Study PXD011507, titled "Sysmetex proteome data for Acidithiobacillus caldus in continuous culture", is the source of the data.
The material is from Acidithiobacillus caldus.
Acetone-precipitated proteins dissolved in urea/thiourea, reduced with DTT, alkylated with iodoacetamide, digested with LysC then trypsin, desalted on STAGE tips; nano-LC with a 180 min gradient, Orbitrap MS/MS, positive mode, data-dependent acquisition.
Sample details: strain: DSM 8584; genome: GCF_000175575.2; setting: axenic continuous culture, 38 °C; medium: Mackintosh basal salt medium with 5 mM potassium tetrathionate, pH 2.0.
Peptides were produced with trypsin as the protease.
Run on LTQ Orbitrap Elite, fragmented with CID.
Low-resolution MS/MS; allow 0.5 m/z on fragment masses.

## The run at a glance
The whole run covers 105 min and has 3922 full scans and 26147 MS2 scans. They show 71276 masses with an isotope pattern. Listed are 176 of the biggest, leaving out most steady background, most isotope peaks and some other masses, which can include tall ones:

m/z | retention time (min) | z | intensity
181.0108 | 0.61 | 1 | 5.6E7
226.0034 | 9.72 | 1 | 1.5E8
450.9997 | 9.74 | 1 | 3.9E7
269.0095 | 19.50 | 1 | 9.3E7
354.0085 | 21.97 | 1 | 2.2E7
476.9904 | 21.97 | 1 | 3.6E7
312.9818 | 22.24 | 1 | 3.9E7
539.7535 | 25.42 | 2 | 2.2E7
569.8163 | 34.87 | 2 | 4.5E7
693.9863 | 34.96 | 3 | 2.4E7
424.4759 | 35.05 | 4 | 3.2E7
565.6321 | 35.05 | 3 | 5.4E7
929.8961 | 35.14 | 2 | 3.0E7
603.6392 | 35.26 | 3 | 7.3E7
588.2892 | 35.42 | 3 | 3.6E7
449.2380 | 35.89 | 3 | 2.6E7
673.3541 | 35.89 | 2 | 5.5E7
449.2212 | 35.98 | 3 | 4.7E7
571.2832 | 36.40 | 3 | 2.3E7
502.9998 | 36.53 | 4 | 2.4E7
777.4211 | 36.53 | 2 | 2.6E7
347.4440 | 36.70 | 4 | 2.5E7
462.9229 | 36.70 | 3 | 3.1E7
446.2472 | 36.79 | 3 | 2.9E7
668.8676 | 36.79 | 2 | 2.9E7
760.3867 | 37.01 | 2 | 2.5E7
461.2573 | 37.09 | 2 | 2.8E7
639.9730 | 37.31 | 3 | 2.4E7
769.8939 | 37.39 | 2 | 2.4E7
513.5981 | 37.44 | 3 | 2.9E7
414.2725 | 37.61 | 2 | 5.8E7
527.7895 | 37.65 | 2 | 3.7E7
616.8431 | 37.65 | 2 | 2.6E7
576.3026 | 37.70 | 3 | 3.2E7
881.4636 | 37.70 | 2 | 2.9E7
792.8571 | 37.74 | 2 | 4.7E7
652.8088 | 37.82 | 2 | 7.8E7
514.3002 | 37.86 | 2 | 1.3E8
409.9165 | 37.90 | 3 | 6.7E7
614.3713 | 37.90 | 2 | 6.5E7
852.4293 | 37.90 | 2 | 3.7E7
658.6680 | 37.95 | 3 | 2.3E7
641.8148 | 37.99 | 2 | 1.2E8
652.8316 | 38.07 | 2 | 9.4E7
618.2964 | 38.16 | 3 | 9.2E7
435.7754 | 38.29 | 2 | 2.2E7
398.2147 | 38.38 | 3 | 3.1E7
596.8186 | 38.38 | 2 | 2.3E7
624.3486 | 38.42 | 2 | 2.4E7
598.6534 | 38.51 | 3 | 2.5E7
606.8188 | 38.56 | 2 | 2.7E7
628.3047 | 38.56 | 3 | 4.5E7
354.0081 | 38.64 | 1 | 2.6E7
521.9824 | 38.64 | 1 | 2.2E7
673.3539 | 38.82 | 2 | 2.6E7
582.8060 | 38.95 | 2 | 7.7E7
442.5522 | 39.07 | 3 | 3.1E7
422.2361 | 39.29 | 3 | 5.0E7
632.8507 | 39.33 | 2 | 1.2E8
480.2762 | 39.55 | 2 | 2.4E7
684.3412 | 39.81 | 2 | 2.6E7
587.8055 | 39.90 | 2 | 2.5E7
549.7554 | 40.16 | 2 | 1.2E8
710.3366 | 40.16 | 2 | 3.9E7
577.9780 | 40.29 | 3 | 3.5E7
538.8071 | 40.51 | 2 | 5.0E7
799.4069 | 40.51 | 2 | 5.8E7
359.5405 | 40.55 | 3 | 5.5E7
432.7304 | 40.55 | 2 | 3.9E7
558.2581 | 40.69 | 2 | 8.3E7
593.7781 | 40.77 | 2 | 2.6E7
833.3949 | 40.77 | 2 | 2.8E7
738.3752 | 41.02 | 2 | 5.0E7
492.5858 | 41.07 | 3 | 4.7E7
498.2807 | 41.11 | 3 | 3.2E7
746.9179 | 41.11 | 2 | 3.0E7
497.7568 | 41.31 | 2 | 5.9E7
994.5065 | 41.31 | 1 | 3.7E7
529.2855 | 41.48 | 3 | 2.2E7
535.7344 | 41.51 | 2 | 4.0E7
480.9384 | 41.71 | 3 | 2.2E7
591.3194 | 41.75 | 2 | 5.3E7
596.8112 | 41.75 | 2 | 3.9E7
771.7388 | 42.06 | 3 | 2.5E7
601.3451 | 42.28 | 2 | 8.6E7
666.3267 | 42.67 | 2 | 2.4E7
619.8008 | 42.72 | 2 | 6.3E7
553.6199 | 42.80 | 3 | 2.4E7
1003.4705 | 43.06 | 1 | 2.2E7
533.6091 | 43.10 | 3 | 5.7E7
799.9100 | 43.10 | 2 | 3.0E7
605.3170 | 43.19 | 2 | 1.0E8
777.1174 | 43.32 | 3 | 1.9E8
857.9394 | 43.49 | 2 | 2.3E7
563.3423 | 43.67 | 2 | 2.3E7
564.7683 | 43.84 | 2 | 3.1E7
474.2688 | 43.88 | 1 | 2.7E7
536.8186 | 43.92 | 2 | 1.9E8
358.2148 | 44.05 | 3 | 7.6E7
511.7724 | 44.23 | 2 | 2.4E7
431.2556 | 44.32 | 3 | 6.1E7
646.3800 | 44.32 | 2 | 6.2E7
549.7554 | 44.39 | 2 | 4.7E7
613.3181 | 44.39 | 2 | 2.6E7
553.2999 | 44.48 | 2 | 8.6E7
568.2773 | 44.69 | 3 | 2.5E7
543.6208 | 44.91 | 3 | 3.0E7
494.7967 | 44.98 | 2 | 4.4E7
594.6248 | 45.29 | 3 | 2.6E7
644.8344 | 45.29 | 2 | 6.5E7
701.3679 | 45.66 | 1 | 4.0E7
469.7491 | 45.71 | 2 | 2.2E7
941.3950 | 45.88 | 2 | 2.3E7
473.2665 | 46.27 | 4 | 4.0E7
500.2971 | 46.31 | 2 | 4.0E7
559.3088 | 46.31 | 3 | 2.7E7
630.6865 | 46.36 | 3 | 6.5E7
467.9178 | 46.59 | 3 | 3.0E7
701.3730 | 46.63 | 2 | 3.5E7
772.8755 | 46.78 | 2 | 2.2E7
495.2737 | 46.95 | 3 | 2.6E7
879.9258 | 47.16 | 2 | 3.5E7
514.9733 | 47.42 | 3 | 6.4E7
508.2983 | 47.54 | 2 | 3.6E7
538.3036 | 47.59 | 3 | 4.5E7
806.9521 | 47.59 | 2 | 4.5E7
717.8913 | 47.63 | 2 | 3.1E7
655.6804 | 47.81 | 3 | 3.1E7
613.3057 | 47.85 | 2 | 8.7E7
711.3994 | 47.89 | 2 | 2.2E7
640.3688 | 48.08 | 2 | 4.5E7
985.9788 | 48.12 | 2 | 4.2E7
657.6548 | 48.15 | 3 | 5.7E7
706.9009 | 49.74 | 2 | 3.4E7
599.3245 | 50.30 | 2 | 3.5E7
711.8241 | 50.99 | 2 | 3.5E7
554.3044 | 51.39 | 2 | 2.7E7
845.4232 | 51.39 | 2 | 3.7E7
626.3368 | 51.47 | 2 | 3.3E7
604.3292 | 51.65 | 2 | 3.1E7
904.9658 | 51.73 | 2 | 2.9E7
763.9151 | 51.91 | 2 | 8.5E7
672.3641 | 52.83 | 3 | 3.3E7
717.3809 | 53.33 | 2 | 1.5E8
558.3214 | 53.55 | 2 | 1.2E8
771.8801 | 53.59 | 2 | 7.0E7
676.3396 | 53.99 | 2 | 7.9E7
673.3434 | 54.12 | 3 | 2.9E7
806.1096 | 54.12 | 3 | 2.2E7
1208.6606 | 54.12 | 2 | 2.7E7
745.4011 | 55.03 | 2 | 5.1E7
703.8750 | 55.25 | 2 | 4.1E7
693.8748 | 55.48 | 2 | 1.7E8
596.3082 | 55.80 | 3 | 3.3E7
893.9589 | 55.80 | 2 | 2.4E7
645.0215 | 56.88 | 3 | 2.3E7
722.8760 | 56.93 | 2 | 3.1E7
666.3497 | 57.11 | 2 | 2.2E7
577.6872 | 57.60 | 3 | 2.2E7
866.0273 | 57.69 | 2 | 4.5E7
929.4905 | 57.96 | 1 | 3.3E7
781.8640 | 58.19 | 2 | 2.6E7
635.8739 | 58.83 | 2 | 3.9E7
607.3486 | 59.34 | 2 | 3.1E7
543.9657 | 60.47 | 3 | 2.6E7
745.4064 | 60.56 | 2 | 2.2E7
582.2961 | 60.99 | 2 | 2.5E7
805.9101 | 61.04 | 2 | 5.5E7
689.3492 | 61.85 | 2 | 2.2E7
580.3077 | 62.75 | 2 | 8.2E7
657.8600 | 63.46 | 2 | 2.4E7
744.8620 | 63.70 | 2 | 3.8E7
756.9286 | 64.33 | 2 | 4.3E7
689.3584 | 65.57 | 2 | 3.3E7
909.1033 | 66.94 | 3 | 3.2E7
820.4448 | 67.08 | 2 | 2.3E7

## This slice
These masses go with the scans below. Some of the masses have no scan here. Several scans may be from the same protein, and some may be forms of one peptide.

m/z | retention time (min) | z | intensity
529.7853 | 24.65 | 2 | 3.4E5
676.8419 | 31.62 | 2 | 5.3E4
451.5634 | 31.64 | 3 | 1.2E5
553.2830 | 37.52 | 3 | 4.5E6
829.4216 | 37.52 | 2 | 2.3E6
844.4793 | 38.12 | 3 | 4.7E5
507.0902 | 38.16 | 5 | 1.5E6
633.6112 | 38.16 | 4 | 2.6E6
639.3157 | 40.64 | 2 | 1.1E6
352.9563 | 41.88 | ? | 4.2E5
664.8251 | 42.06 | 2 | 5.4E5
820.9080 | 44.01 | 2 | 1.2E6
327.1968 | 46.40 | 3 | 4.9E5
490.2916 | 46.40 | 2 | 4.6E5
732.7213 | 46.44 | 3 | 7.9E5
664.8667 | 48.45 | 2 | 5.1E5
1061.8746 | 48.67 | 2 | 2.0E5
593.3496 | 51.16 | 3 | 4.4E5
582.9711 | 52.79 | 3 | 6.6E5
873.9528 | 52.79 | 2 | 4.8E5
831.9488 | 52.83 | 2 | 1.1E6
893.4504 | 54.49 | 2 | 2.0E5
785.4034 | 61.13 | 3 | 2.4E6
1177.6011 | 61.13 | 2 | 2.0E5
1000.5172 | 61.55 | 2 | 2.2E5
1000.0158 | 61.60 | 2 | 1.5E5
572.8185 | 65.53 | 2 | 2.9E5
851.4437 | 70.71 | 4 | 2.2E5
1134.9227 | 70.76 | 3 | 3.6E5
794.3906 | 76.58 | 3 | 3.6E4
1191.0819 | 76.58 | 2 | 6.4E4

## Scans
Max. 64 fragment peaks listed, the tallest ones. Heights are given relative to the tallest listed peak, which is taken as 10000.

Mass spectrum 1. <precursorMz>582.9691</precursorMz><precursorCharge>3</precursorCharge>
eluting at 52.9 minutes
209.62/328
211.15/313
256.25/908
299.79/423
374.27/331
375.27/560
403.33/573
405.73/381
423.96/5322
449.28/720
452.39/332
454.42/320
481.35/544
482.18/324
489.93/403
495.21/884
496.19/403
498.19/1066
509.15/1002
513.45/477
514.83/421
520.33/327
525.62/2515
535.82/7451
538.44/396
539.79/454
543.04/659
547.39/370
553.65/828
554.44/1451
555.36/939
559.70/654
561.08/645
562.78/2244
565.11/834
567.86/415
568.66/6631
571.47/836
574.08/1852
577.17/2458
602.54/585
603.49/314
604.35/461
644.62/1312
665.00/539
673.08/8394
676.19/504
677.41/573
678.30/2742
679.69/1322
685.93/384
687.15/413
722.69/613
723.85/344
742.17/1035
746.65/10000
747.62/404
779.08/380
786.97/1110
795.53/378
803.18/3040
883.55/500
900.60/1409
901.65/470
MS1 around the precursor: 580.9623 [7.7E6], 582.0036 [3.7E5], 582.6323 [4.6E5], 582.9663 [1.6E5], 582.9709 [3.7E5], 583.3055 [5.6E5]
Fragment assignments: 513.45 = y9²⁺, 644.62 = y11²⁺, 673.08 = y12²⁺, 746.65 = y13²⁺, 498.19 = y13³⁺, 803.18 = y14²⁺, 535.82 = y14³⁺, 256.25 = b3, 403.33 = b4, 786.97 = b15²⁺, 577.17 = prec-H2O³⁺
Peptide matches: {"AALFGDFQSPDGRPLR": "probable, 90%"}
Source protein: Formate dehydrogenase (BAE27_00955, A0A1E7YQU5)

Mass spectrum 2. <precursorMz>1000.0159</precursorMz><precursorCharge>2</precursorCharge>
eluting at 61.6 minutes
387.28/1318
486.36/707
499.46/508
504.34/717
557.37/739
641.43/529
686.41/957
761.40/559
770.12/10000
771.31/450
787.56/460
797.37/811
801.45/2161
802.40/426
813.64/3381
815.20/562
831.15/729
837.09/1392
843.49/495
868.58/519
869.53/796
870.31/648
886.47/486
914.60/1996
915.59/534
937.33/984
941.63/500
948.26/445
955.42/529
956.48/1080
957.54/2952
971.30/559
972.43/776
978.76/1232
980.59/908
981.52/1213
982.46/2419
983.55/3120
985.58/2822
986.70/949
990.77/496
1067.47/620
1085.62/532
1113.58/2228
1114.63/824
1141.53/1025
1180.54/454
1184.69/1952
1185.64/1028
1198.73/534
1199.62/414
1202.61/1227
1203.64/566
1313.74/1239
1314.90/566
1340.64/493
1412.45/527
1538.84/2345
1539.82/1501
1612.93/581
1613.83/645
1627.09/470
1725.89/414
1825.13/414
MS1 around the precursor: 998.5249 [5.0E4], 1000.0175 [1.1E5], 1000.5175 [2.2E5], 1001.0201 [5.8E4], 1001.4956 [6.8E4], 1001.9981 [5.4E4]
Fragment assignments: 387.28 = y3, 486.36 = y4, 557.37 = y5, 801.45 = y7, 914.60 = y8, 985.58 = y9, 1113.58 = y10, 1184.69 = y11, 1313.74 = y12, 1538.84 = y14, 770.12 = y14²⁺, 813.64 = y15²⁺, 886.47 = b8, 1085.62 = b10, 1198.73 = b11, 1612.93 = b15, 1725.89 = b16, 797.37 = b7-H2O, 869.53 = b8-NH3, 1067.47 = b10-H2O, 1180.54 = b11-H2O, 686.41 = y6 or b6, 802.40 = y7 M+1, 915.59 = y8 M+1, 986.70 = y9 M+1, 1114.63 = y10 M+1, 1185.64 = y11 M+1, 1199.62 = b11 M+1, 1314.90 = y12 M+1, 1539.82 = y14 M+1, 1613.83 = b15 M+1
Peptide matches: {"EMLSPQEAQALDEAVIVR": "secure, 99%"}
Source protein: DUF2326 domain-containing protein (BAE30_16590, A0A1E7YRM5)

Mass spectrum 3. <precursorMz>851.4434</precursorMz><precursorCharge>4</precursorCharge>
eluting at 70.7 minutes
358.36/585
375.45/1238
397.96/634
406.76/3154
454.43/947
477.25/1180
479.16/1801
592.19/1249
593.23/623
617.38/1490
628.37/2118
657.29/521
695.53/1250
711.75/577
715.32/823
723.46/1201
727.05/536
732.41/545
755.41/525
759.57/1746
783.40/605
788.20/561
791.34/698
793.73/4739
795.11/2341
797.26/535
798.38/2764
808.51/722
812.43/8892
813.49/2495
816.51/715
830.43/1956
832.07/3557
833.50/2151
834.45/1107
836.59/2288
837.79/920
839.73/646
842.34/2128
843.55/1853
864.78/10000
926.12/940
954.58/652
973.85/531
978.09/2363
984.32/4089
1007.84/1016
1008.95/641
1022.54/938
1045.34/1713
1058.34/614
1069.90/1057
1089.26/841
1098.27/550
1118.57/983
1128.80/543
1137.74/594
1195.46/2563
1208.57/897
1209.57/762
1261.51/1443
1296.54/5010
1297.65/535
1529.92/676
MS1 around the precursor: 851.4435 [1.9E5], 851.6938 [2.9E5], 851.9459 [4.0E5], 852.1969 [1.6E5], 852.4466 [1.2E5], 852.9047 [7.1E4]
Fragment assignments: 628.37 = y5, 715.32 = y6, 358.36 = y6²⁺, 812.43 = y7, 406.76 = y7²⁺, 617.38 = y17³⁺, 1098.27 = y20²⁺, 732.41 = y20³⁺, 984.32 = y27³⁺, 1007.84 = y28³⁺, 454.43 = b5, 1022.54 = b11, 1208.57 = b12, 842.34 = b16²⁺, 1118.57 = b21²⁺, 1195.46 = b23²⁺, 1296.54 = b25²⁺, 1089.26 = y20-H2O²⁺, 813.49 = y7 M+1, 1209.57 = b12 M+1
Peptide matches: {"ITPAAPGEEGVWPTFETIKPLPGMAPSPDQLR": "probable, 90%"}
Source protein: Formate dehydrogenase (BAE27_00955, A0A1E7YQU5)

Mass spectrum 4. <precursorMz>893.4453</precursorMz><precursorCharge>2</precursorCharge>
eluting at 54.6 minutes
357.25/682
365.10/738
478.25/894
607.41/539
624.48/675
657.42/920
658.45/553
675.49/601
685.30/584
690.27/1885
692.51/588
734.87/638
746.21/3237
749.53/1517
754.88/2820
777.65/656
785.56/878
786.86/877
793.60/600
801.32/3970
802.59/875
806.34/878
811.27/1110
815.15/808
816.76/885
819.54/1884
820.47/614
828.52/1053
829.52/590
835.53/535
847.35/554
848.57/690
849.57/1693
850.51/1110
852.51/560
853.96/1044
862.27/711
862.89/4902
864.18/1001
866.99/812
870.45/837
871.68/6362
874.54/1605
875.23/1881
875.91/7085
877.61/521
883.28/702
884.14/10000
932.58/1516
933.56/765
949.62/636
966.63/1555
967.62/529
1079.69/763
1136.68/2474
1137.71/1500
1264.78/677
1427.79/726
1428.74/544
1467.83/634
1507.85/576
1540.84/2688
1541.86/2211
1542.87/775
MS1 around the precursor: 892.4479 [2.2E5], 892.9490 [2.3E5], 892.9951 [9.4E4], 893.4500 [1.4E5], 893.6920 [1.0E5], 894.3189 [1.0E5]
Fragment assignments: 357.25 = y3, 657.42 = y5, 785.56 = y6, 932.58 = y7, 1079.69 = y8, 1136.68 = y9, 1264.78 = y10, 690.27 = y11²⁺, 754.88 = y12²⁺, 746.21 = y12-H2O²⁺, 802.59 = y13-H2O²⁺, 835.53 = b7-H2O, 884.14 = prec-H2O²⁺, 933.56 = y7 M+1, 1137.71 = y9 M+1
Peptide matches: {"YIEN[+0.9840]QGFFQYHLPK selected as M+1": "favoured, 80%", "YIENQGFFQYHLPK selected as M+2": "outside chance, 5%"}
The 1 Da shift has two readings: isotope or deamidation.
Source protein: Formate dehydrogenase (BAE27_00955, A0A1E7YQU5)

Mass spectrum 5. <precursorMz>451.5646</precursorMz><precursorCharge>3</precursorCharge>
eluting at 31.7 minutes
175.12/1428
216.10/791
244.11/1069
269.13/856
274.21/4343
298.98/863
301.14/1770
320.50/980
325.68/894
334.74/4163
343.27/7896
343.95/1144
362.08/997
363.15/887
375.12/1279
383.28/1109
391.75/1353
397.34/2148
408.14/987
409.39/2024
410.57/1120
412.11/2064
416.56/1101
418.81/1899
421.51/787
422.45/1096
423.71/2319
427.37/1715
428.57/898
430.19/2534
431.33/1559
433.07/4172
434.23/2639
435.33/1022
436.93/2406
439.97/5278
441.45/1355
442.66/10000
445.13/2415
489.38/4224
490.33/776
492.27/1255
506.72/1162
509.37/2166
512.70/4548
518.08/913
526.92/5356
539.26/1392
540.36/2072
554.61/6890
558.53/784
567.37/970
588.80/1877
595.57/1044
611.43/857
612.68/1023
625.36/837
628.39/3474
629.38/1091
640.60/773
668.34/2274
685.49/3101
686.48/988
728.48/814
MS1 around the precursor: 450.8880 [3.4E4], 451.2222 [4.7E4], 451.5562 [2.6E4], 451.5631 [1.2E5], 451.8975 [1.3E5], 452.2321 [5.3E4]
Fragment assignments: 489.38 = y4, 685.49 = y6, 343.27 = y6²⁺, 408.14 = y7²⁺, 526.92 = y9²⁺, 595.57 = y10²⁺, 301.14 = b2, 539.26 = b4, 668.34 = b5, 334.74 = b5²⁺, 383.28 = b6²⁺, 433.07 = b7²⁺, 490.33 = y4 M+1, 686.48 = y6 M+1
Peptide matches: {"YHTHEPVNLRS": "secure, 99%"}
Source protein: Formate dehydrogenase (BAE27_00955, A0A1E7YQU5)

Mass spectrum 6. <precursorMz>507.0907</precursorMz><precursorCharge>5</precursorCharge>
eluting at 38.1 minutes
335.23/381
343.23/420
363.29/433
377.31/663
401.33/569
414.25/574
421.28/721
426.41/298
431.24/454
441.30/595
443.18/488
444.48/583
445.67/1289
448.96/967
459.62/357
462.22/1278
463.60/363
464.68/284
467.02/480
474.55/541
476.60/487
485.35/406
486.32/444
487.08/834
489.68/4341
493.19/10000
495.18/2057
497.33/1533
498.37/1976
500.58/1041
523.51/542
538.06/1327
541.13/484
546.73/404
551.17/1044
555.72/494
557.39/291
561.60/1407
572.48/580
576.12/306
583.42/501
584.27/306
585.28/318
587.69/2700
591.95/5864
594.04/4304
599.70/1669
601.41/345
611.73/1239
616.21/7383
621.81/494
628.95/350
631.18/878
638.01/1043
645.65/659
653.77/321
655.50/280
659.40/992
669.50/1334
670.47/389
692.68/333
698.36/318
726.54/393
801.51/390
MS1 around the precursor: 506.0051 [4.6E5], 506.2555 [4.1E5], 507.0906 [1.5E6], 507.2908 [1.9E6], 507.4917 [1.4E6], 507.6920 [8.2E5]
Fragment assignments: 669.50 = y6, 631.18 = y12²⁺, 561.60 = y16³⁺, 594.04 = y17³⁺, 659.40 = y19³⁺, 557.39 = b5, 670.47 = y6 M+1
Peptide matches: {"APYPKPVPPPVKPAQHSAPNTPLK": "probable, 90%"}
Source protein: Formate dehydrogenase (BAE27_00955, A0A1E7YQU5)

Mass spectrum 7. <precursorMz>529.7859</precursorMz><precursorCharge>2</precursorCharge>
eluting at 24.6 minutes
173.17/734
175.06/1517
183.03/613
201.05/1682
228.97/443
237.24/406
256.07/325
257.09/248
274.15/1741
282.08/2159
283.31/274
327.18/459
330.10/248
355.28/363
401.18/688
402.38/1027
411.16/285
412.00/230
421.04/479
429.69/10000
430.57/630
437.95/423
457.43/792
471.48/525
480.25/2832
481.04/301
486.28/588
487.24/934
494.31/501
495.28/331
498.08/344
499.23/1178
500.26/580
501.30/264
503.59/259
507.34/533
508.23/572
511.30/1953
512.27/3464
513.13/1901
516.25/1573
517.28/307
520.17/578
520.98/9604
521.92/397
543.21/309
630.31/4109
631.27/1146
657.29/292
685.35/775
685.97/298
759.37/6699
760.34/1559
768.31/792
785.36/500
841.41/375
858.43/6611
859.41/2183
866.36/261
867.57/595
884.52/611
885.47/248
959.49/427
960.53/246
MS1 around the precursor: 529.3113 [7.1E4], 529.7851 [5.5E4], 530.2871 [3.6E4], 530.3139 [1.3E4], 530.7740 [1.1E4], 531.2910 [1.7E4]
Fragment assignments: 175.06 = y1, 274.15 = y2, 402.38 = y3, 516.25 = y4, 630.31 = y5, 759.37 = y6, 858.43 = y7, 429.69 = y7²⁺, 959.49 = y8, 480.25 = y8²⁺, 201.05 = b2, 543.21 = b5, 657.29 = b6, 785.36 = b7, 884.52 = b8, 499.23 = y4-NH3, 841.41 = y7-NH3, 183.03 = b2-H2O, 282.08 = b3-H2O, 411.16 = b4-H2O, 768.31 = b7-NH3, 866.36 = b8-H2O, 173.17 = a2, 401.18 = a4, 520.98 = prec-H2O²⁺, 517.28 = y4 M+1, 631.27 = y5 M+1, 760.34 = y6 M+1, 859.41 = y7 M+1, 885.47 = b8 M+1, 960.53 = y8 M+1
Peptide matches: {"VTVENNQVR": "secure, 99%"}
Source protein: Formate dehydrogenase (BAE27_00955, A0A1E7YQU5)

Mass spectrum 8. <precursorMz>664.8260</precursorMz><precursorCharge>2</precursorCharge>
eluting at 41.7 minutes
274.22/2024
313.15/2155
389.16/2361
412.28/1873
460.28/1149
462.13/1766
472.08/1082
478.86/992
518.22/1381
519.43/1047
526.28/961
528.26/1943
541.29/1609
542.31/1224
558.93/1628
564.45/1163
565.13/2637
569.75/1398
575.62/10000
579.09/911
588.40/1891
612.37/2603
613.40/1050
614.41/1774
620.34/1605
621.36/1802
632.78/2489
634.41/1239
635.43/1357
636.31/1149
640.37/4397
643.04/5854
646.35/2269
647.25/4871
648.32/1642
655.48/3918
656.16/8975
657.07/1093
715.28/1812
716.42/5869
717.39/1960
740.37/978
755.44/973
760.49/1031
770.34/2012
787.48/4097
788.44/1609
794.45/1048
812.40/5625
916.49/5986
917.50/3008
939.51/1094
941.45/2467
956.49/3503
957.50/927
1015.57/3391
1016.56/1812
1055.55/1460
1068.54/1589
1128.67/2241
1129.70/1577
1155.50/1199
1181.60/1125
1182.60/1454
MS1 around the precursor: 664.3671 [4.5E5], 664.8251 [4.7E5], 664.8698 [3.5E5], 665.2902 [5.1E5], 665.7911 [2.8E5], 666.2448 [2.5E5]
Fragment assignments: 770.34 = y7, 956.49 = y8, 478.86 = y8²⁺, 1055.55 = y9, 621.36 = y10²⁺, 274.22 = b2, 787.48 = b6, 1182.60 = b10, 939.51 = y8-NH3, 541.29 = b4-H2O, 640.37 = b5-H2O, 656.16 = prec-H2O²⁺, 788.44 = b6 M+1, 957.50 = y8 M+1
Peptide matches: {"SWVWVESHNGK": "secure, 99%"}
Source protein: Formate dehydrogenase (BAE27_00955, A0A1E7YQU5)

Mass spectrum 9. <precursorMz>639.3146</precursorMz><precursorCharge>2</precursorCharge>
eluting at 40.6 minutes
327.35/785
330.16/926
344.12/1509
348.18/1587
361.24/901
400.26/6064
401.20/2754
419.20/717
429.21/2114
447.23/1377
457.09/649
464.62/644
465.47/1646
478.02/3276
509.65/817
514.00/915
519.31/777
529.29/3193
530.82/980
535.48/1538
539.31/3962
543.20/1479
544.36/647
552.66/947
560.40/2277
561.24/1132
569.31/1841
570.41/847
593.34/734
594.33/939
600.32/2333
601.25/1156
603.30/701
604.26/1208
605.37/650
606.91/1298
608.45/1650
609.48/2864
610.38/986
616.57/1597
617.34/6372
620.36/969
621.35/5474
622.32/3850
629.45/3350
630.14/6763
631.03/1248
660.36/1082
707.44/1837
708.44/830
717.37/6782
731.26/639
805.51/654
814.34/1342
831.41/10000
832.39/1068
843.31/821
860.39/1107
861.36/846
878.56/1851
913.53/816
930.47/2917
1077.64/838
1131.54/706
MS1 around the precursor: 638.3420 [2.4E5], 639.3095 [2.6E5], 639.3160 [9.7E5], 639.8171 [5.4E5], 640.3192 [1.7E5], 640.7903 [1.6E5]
Fragment assignments: 400.26 = y4, 529.29 = y5, 660.36 = y6, 717.37 = y7, 831.41 = y8, 930.47 = y9, 1077.64 = y10, 539.31 = y10²⁺, 348.18 = b3, 447.23 = b4, 561.24 = b5, 814.34 = y8-NH3, 330.16 = b3-H2O, 429.21 = b4-H2O, 543.20 = b5-H2O, 600.32 = b6-H2O, 731.26 = b7-H2O, 860.39 = b8-H2O, 419.20 = a4, 630.14 = prec-H2O²⁺, 832.39 = y8 M+1
Peptide matches: {"EAFVNGMEPGVK": "secure, 99%"}
Source protein: Formate dehydrogenase (BAE27_00955, A0A1E7YQU5)

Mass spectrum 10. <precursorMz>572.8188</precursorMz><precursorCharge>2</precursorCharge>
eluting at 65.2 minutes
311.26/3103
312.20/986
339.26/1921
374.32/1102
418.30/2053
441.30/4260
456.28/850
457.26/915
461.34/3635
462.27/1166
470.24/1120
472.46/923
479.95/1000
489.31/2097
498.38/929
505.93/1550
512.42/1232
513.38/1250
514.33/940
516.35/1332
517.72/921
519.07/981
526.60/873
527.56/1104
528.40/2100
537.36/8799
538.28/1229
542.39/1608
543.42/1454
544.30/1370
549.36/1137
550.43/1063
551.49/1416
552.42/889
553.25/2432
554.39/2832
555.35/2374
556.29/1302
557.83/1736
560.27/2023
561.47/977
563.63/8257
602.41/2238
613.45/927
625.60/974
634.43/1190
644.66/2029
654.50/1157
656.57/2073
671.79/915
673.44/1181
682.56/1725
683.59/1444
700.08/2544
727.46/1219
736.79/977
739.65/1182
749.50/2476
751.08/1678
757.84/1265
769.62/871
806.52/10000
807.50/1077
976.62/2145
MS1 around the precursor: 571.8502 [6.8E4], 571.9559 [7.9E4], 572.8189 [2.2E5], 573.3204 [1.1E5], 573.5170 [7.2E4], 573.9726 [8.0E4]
Fragment assignments: 418.30 = y3, 489.31 = y4, 602.41 = y5, 749.50 = y6, 806.52 = y7, 976.62 = y9, 537.36 = y10²⁺, 339.26 = b4, 727.46 = b8, 311.26 = a4, 563.63 = prec-H2O²⁺, 807.50 = y7 M+1
Peptide matches: {"APGIGFLAGWR": "secure, 99%"}
Source protein: Formate dehydrogenase (BAE27_00955, A0A1E7YQU5)

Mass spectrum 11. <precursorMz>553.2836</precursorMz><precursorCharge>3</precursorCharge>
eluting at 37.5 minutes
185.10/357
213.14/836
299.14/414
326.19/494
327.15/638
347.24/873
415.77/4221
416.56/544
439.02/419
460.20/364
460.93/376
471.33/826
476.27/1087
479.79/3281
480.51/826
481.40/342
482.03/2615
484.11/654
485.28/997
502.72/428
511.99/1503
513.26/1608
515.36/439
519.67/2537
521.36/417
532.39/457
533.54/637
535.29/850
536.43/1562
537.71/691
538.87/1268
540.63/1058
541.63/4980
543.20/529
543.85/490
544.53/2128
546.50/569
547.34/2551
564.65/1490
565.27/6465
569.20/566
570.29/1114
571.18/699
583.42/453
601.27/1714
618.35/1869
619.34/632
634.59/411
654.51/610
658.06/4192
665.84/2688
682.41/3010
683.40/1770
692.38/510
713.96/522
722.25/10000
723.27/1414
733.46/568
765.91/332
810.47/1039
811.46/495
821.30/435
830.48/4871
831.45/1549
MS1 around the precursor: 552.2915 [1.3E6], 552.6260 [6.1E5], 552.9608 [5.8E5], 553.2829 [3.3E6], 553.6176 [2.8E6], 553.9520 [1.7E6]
Fragment assignments: 347.24 = y3, 476.27 = y4, 547.34 = y5, 618.35 = y6, 830.48 = y8, 415.77 = y8²⁺, 479.79 = y9²⁺, 536.43 = y10²⁺, 565.27 = y11²⁺, 658.06 = y12²⁺, 722.25 = y14²⁺, 601.27 = y6-NH3, 326.19 = b4-H2O, 327.15 = b4-NH3, 513.26 = b5-NH3, 570.29 = b6-NH3, 682.41 = b7-H2O, 810.47 = b8-H2O, 511.99 = b10-H2O²⁺, 619.34 = y6 M+1, 683.40 = b7-H2O M+1, 831.45 = y8 M+1
Peptide matches: {"QSGAWGLKPDAAEATR": "secure, 99%"}
Source protein: Formate dehydrogenase (BAE27_00955, A0A1E7YQU5)

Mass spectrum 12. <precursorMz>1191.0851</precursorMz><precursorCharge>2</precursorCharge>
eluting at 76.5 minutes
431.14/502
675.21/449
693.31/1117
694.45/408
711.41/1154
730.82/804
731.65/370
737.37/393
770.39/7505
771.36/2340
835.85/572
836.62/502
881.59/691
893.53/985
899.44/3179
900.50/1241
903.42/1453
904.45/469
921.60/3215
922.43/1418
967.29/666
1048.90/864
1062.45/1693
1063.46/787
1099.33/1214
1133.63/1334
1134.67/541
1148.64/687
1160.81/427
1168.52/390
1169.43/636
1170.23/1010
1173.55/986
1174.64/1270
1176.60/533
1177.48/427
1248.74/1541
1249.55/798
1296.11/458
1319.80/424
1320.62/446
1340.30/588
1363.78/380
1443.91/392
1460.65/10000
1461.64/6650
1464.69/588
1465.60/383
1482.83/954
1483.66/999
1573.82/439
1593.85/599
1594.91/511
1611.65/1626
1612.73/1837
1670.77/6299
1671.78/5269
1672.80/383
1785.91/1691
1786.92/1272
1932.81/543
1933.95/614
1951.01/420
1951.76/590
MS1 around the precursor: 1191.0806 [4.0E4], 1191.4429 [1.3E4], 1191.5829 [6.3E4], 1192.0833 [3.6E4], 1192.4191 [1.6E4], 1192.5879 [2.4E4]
Fragment assignments: 770.39 = y6, 899.44 = y7, 1062.45 = y8, 1248.74 = y9, 1363.78 = y10, 1460.65 = y11, 730.82 = y11²⁺, 1573.82 = y12, 1670.77 = y13, 835.85 = y13²⁺, 1785.91 = y14, 1048.90 = y16²⁺, 1099.33 = y17²⁺, 711.41 = b6, 921.60 = b8, 1133.63 = b10, 1319.80 = b11, 1482.83 = b12, 1611.65 = b13, 1951.01 = b16, 881.59 = y7-H2O, 693.31 = b6-H2O, 903.42 = b8-H2O, 1464.69 = b12-H2O, 1593.85 = b13-H2O, 893.53 = a8 or y14²⁺, 694.45 = b6-H2O M+1, 771.36 = y6 M+1, 900.50 = y7 M+1, 904.45 = b8-H2O M+1, 922.43 = b8 M+1, 1063.46 = y8 M+1, 1249.55 = y9 M+1, 1461.64 = y11 M+1, 1465.60 = b12-H2O M+1, 1483.66 = b12 M+1, 1594.91 = b13-H2O M+1, 1612.73 = b13 M+1, 1671.78 = y13 M+1, 1786.92 = y14 M+1
Peptide matches: {"LATYFDPLPDWYEPLEQQR": "secure, 99%"}
Source protein: Formate dehydrogenase (BAE27_00955, A0A1E7YQU5)

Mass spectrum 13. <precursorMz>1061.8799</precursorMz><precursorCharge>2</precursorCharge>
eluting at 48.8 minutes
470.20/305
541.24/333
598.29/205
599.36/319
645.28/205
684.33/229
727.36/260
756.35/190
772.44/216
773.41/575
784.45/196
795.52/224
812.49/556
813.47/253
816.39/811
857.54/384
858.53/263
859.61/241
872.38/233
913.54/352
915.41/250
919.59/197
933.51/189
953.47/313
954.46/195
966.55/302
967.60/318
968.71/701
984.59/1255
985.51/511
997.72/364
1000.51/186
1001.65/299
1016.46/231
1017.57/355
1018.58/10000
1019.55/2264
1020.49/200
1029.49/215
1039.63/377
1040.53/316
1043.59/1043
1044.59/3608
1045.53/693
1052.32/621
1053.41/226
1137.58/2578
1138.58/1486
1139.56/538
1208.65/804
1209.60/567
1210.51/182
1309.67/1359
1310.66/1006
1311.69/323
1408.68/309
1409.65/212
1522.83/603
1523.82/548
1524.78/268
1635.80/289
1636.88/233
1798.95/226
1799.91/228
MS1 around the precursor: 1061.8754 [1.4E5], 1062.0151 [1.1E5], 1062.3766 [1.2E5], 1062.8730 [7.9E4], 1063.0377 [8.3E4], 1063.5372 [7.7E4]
Fragment assignments: no assignments
Peptide matches: unknown

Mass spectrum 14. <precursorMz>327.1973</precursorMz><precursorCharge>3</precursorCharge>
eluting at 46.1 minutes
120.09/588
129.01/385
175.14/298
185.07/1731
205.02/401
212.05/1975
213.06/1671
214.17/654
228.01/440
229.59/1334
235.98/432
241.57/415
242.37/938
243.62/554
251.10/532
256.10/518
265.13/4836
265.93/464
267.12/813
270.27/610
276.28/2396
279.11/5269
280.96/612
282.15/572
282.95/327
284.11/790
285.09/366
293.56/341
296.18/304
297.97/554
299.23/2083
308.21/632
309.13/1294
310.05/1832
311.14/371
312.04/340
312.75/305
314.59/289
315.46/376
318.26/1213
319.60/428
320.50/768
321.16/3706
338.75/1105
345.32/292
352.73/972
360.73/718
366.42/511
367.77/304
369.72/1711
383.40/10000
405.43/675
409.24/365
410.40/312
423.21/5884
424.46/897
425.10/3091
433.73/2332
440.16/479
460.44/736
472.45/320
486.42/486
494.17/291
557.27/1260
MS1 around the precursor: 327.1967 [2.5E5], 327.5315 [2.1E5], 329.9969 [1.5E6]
Fragment assignments: 175.14 = y1, 276.28 = y2, 423.21 = y3, 369.72 = y6²⁺, 433.73 = y7²⁺, 242.37 = b2, 486.42 = b4, 557.27 = b5, 279.11 = b5²⁺, 352.73 = b6²⁺, 321.16 = prec-H2O³⁺, 120.09 = imm. F
Peptide matches: {"LKFPAFTR": "secure, 99%"}
Source protein: Formate dehydrogenase (BAE27_00955, A0A1E7YQU5)

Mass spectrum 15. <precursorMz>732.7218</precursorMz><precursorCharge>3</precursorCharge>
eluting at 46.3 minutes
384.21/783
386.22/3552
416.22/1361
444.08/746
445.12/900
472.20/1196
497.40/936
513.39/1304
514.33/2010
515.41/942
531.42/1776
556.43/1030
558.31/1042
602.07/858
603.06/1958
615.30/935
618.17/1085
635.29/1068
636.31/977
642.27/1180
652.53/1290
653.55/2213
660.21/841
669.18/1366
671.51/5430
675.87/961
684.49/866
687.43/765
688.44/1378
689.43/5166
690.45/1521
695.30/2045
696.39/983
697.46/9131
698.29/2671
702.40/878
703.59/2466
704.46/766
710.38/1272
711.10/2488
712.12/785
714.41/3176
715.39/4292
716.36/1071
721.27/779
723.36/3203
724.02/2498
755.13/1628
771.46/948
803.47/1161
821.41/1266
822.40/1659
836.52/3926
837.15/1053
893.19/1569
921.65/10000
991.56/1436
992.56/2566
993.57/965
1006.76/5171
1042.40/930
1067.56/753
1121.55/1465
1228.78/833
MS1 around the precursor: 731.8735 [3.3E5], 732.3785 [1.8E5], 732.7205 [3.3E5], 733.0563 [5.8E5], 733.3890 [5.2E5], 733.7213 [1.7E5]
Fragment assignments: 771.46 = y6, 386.22 = y6²⁺, 444.08 = y7²⁺, 556.43 = y9²⁺, 697.46 = y12²⁺, 755.13 = y13²⁺, 836.52 = y14²⁺, 893.19 = y15²⁺, 921.65 = y16²⁺, 652.53 = y17³⁺, 1006.76 = y18²⁺, 671.51 = y18³⁺, 1042.40 = y19²⁺, 695.30 = y19³⁺, 688.44 = b7, 803.47 = b8, 1067.56 = b11-H2O, 384.21 = a5, 558.31 = y4-NH3 or y14³⁺
Peptide matches: {"LAGLGLYDGPQPKDPVDRER": "secure, 99%"}
Source protein: Formate dehydrogenase (BAE27_00955, A0A1E7YQU5)

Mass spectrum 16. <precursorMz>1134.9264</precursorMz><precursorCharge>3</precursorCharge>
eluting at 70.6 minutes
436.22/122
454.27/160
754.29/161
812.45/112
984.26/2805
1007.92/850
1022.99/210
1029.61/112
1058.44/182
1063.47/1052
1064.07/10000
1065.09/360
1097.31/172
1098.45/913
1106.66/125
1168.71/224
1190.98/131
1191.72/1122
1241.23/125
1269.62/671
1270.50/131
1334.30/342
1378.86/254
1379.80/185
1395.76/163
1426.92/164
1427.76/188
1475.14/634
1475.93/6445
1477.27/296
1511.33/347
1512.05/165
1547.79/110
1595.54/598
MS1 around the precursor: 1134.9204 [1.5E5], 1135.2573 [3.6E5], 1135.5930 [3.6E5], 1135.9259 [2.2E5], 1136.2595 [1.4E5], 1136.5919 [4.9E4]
The same neutral mass as scan 3, in a different charge state and at about the same time. Recurring here: that scan's y20²⁺, y27³⁺ and y28³⁺.
Fragment assignments: 1168.71 = y11, 1378.86 = y13, 1098.45 = y20²⁺, 1269.62 = y23²⁺, 1475.14 = y27²⁺, 984.26 = y27³⁺, 1007.92 = y28³⁺, 1379.80 = y13 M+1
Peptide matches: {"ITPAAPGEEGVWPTFETIKPLPGMAPSPDQLR": "probable, 90%"}
Source protein: Formate dehydrogenase (BAE27_00955, A0A1E7YQU5)

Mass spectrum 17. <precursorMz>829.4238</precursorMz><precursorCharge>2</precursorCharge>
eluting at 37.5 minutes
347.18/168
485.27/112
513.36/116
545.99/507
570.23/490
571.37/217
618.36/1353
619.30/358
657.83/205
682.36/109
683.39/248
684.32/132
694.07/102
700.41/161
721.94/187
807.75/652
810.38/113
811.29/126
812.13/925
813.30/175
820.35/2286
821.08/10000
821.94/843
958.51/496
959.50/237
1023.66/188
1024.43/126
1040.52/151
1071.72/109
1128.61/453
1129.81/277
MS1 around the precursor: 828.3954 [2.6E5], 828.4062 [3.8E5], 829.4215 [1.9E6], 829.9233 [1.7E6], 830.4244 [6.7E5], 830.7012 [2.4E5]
The same neutral mass as scan 11, at another charge and at about the same time. The peaks in common include scan 11's y3, y6 and y12²⁺.
Fragment assignments: 347.18 = y3, 618.36 = y6, 958.51 = y9, 1128.61 = y11, 657.83 = y12²⁺, 1040.52 = b10, 570.23 = b6-NH3, 682.36 = b7-H2O, 683.39 = b7-NH3, 820.35 = prec-H2O²⁺, 571.37 = b6-NH3 M+1, 619.30 = y6 M+1, 684.32 = b7-NH3 M+1, 959.50 = y9 M+1, 1129.81 = y11 M+1
Peptide matches: {"QSGAWGLKPDAAEATR": "probable, 90%"}
Source protein: Formate dehydrogenase (BAE27_00955, A0A1E7YQU5)

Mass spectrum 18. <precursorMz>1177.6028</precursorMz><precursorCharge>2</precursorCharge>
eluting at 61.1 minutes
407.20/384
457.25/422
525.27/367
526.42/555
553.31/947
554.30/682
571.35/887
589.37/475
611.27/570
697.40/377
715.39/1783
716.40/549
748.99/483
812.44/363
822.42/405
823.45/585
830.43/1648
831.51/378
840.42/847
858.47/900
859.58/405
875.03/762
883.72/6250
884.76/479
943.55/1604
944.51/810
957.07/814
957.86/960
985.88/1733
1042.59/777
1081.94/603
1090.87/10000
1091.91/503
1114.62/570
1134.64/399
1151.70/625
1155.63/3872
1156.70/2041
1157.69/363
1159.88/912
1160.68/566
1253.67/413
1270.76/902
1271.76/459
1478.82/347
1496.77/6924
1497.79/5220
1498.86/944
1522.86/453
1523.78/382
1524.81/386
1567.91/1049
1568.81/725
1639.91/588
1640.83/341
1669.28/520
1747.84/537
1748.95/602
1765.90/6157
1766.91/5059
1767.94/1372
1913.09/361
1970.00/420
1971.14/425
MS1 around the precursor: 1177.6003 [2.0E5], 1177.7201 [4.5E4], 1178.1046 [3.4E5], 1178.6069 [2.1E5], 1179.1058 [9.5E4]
Fragment assignments: 457.25 = y4, 715.39 = y6, 830.43 = y7, 943.55 = y8, 1042.59 = y9, 1155.63 = y10, 1270.76 = y11, 1496.77 = y13, 748.99 = y13²⁺, 1567.91 = y14, 1765.90 = y16, 883.72 = y16²⁺, 1913.09 = y17, 957.07 = y17²⁺, 1970.00 = y18, 985.88 = y18²⁺, 1090.87 = y20²⁺, 589.37 = b6, 858.47 = b9, 1524.81 = b15, 1639.91 = b16, 697.40 = y6-H2O, 812.44 = y7-H2O, 1253.67 = y11-NH3, 1478.82 = y13-H2O, 1747.84 = y16-H2O, 571.35 = b6-H2O, 840.42 = b9-H2O, 716.40 = y6 M+1, 831.51 = y7 M+1, 859.58 = b9 M+1, 944.51 = y8 M+1, 1156.70 = y10 M+1, 1271.76 = y11 M+1, 1497.79 = y13 M+1, 1568.81 = y14 M+1, 1640.83 = b16 M+1, 1766.91 = y16 M+1, 1971.14 = y18 M+1
Peptide matches: {"SSPLGFPTAPEDLVIDEEGRPK": "secure, 99%"}
Source protein: Formate dehydrogenase (BAE27_00955, A0A1E7YQU5)

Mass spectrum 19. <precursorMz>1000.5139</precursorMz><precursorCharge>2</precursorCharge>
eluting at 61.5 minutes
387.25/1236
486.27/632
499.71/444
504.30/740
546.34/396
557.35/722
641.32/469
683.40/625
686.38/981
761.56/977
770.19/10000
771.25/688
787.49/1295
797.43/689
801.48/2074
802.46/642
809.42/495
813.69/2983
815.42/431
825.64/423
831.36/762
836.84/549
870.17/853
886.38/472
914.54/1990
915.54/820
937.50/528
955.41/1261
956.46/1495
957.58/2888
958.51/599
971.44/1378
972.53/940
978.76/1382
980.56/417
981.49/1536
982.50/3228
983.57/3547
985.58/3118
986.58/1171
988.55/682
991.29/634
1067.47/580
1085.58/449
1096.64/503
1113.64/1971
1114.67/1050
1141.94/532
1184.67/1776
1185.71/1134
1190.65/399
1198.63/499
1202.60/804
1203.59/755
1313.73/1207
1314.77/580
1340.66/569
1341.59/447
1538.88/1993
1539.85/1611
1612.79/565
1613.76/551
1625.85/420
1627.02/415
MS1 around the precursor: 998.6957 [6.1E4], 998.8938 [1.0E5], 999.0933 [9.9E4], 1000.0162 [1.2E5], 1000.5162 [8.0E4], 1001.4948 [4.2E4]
Fragment assignments: 387.25 = y3, 486.27 = y4, 557.35 = y5, 801.48 = y7, 914.54 = y8, 985.58 = y9, 1113.64 = y10, 1184.67 = y11, 1313.73 = y12, 1538.88 = y14, 770.19 = y14²⁺, 1625.85 = y15, 813.69 = y15²⁺, 870.17 = y16²⁺, 815.42 = b7, 886.38 = b8, 1085.58 = b10, 1198.63 = b11, 1612.79 = b15, 1096.64 = y10-NH3, 797.43 = b7-H2O, 1067.47 = b10-H2O, 787.49 = a7, 686.38 = b6 or y6, 802.46 = y7 M+1, 915.54 = y8 M+1, 986.58 = y9 M+1, 1114.67 = y10 M+1, 1185.71 = y11 M+1, 1314.77 = y12 M+1, 1539.85 = y14 M+1, 1613.76 = b15 M+1, 1627.02 = y15 M+1
Peptide matches: {"EMLSPQEAQALDEAVIVR selected as M+1": "secure, 99%"}
Source protein: DUF2326 domain-containing protein (BAE30_16590, A0A1E7YRM5)

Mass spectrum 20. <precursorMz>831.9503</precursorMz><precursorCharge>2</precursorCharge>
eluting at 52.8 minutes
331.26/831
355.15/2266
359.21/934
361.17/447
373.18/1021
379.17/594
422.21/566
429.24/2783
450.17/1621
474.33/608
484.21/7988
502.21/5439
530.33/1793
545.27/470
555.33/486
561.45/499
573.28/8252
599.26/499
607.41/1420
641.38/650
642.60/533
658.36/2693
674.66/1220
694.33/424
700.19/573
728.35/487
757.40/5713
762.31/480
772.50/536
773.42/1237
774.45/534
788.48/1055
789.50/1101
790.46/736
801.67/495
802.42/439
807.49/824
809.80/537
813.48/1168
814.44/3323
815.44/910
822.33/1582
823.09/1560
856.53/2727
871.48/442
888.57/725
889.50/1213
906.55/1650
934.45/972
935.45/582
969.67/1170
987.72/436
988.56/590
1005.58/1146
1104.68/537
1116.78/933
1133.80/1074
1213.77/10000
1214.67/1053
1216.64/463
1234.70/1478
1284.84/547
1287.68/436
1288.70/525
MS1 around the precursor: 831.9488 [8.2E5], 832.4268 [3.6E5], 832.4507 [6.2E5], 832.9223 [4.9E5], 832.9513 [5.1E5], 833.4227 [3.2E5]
Fragment assignments: 429.24 = y4, 530.33 = y5, 658.36 = y6, 757.40 = y7, 856.53 = y8, 969.67 = y9, 1116.78 = y10, 1213.77 = y11, 607.41 = y11²⁺, 1284.84 = y12, 379.17 = b3, 450.17 = b4, 694.33 = b6, 807.49 = b7, 906.55 = b8, 1005.58 = b9, 1234.70 = b11, 641.38 = y6-NH3, 361.17 = b3-H2O, 789.50 = b7-H2O, 888.57 = b8-H2O, 889.50 = b8-NH3, 987.72 = b9-H2O, 988.56 = b9-NH3, 1216.64 = b11-H2O, 422.21 = a4, 1214.67 = y11 M+1
Peptide matches: {"YTNAPFLVVQTPGQK": "secure, 99%"}
Source protein: Formate dehydrogenase (BAE27_00955, A0A1E7YQU5)

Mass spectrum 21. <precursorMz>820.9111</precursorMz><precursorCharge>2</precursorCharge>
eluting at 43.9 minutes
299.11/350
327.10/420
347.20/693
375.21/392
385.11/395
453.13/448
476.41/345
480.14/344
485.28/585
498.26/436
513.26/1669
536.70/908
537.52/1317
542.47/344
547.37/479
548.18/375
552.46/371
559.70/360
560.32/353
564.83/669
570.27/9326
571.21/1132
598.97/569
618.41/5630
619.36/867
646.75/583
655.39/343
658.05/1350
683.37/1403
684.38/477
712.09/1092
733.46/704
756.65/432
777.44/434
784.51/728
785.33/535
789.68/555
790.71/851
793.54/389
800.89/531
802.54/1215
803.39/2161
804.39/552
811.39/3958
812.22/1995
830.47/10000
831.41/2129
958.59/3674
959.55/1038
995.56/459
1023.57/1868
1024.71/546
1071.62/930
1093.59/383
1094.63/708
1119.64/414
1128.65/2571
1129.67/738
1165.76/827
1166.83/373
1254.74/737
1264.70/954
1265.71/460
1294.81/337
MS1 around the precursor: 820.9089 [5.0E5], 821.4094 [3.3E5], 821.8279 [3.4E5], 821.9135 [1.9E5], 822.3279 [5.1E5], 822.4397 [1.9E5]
Relative to scan 11, this peptide measures about 17.02 Da lighter. Recurring here: scan 11's y3, y4, y5, y6, y8, y10²⁺, y11²⁺ and y12²⁺.
Fragment assignments: 347.20 = y3, 476.41 = y4, 547.37 = y5, 618.41 = y6, 733.46 = y7, 830.47 = y8, 958.59 = y9, 1071.62 = y10, 536.70 = y10²⁺, 1128.65 = y11, 564.83 = y11²⁺, 658.05 = y12²⁺, 327.10 = b4, 513.26 = b5, 570.27 = b6, 683.37 = b7, 811.39 = b8, 1023.57 = b10, 1094.63 = b11, 1165.76 = b12, 793.54 = b8-H2O, 299.11 = a4, 485.28 = a5, 655.39 = a7, 995.56 = a10, 571.21 = b6 M+1, 619.36 = y6 M+1, 684.38 = b7 M+1, 831.41 = y8 M+1, 959.55 = y9 M+1, 1024.71 = b10 M+1, 1129.67 = y11 M+1, 1166.83 = b12 M+1
Peptide matches: {"[-17.0265]-QSGAWGLKPDAAEATR": "secure, 99%"}
Source protein: Formate dehydrogenase (BAE27_00955, A0A1E7YQU5)

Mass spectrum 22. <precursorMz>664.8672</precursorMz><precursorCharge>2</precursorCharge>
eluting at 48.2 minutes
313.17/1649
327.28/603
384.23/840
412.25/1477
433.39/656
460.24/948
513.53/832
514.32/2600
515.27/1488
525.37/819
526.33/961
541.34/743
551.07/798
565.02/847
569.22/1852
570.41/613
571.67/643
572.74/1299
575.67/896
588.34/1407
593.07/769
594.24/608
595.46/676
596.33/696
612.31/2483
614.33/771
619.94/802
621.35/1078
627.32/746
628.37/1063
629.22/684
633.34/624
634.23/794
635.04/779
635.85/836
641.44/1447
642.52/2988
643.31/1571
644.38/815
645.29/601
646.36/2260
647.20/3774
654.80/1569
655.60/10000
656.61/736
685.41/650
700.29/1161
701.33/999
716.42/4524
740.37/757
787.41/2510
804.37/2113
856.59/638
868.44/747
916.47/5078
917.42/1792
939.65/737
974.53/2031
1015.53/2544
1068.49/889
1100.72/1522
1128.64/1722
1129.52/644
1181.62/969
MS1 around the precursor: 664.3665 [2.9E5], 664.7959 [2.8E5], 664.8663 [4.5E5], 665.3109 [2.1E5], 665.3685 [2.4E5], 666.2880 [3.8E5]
Fragment assignments: 526.33 = y5, 641.44 = y6, 804.37 = y7, 974.53 = y9, 572.74 = y11²⁺, 412.25 = b5, 525.37 = b6, 1068.49 = b11-NH3, 327.28 = a4, 384.23 = a5, 655.60 = prec-H2O²⁺
Peptide matches: {"LAGLGLYDGPQPK": "probable, 95%"}
Source protein: Formate dehydrogenase (BAE27_00955, A0A1E7YQU5)

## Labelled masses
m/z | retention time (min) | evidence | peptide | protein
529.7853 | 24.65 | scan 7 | VTVENNQVR | Formate dehydrogenase (A0A1E7YQU5)
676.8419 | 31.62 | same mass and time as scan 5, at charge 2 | YHTHEPVNLRS | Formate dehydrogenase (A0A1E7YQU5)
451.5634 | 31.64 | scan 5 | YHTHEPVNLRS | Formate dehydrogenase (A0A1E7YQU5)
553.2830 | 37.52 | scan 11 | QSGAWGLKPDAAEATR | Formate dehydrogenase (A0A1E7YQU5)
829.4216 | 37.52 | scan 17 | QSGAWGLKPDAAEATR | Formate dehydrogenase (A0A1E7YQU5)
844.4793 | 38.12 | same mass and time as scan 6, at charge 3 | APYPKPVPPPVKPAQHSAPNTPLK | Formate dehydrogenase (A0A1E7YQU5)
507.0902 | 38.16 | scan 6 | APYPKPVPPPVKPAQHSAPNTPLK | Formate dehydrogenase (A0A1E7YQU5)
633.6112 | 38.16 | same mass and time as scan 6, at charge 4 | APYPKPVPPPVKPAQHSAPNTPLK | Formate dehydrogenase (A0A1E7YQU5)
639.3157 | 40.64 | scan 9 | EAFVNGMEPGVK | Formate dehydrogenase (A0A1E7YQU5)
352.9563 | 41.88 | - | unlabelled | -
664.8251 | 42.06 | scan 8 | SWVWVESHNGK | Formate dehydrogenase (A0A1E7YQU5)
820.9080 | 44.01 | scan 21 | [-17.0265]-QSGAWGLKPDAAEATR | Formate dehydrogenase (A0A1E7YQU5)
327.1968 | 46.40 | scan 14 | LKFPAFTR | Formate dehydrogenase (A0A1E7YQU5)
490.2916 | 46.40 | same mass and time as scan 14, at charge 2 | LKFPAFTR | Formate dehydrogenase (A0A1E7YQU5)
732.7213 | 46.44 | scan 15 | LAGLGLYDGPQPKDPVDRER | Formate dehydrogenase (A0A1E7YQU5)
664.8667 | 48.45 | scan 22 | LAGLGLYDGPQPK | Formate dehydrogenase (A0A1E7YQU5)
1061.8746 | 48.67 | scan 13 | unlabelled | -
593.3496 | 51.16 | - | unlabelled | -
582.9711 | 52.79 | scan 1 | AALFGDFQSPDGRPLR | Formate dehydrogenase (A0A1E7YQU5)
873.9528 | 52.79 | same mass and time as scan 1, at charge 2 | AALFGDFQSPDGRPLR | Formate dehydrogenase (A0A1E7YQU5)
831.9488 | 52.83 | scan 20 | YTNAPFLVVQTPGQK | Formate dehydrogenase (A0A1E7YQU5)
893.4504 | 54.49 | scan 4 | YIEN[+0.9840]QGFFQYHLPK selected as M+1 (uncertain) | Formate dehydrogenase (A0A1E7YQU5)
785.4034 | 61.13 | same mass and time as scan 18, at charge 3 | SSPLGFPTAPEDLVIDEEGRPK | Formate dehydrogenase (A0A1E7YQU5)
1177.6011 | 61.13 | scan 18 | SSPLGFPTAPEDLVIDEEGRPK | Formate dehydrogenase (A0A1E7YQU5)
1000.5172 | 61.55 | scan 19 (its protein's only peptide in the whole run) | EMLSPQEAQALDEAVIVR selected as M+1 | DUF2326 domain-containing protein (A0A1E7YRM5) (rests on one peptide)
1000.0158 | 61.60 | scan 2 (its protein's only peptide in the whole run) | EMLSPQEAQALDEAVIVR | DUF2326 domain-containing protein (A0A1E7YRM5) (rests on one peptide)
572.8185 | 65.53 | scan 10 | APGIGFLAGWR | Formate dehydrogenase (A0A1E7YQU5)
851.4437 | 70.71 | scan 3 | ITPAAPGEEGVWPTFETIKPLPGMAPSPDQLR | Formate dehydrogenase (A0A1E7YQU5)
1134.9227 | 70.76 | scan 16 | ITPAAPGEEGVWPTFETIKPLPGMAPSPDQLR | Formate dehydrogenase (A0A1E7YQU5)
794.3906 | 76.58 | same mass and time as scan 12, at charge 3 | LATYFDPLPDWYEPLEQQR | Formate dehydrogenase (A0A1E7YQU5)
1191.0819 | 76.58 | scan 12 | LATYFDPLPDWYEPLEQQR | Formate dehydrogenase (A0A1E7YQU5)

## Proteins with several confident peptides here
- Scans 1, 3, 4, 5, 6, 7, 8, 9, 10, 11, 12, 14, 15, 16, 17, 18, 20, 21 and 22: 16 peptides of Formate dehydrogenase (BAE27_00955, A0A1E7YQU5). These scans cover residues 31-39, 255-269, 290-317, 427-472, 616-623, 643-653, 673-686, 728-766, 820-830, 855-870 and 910-952 of its 952 residues.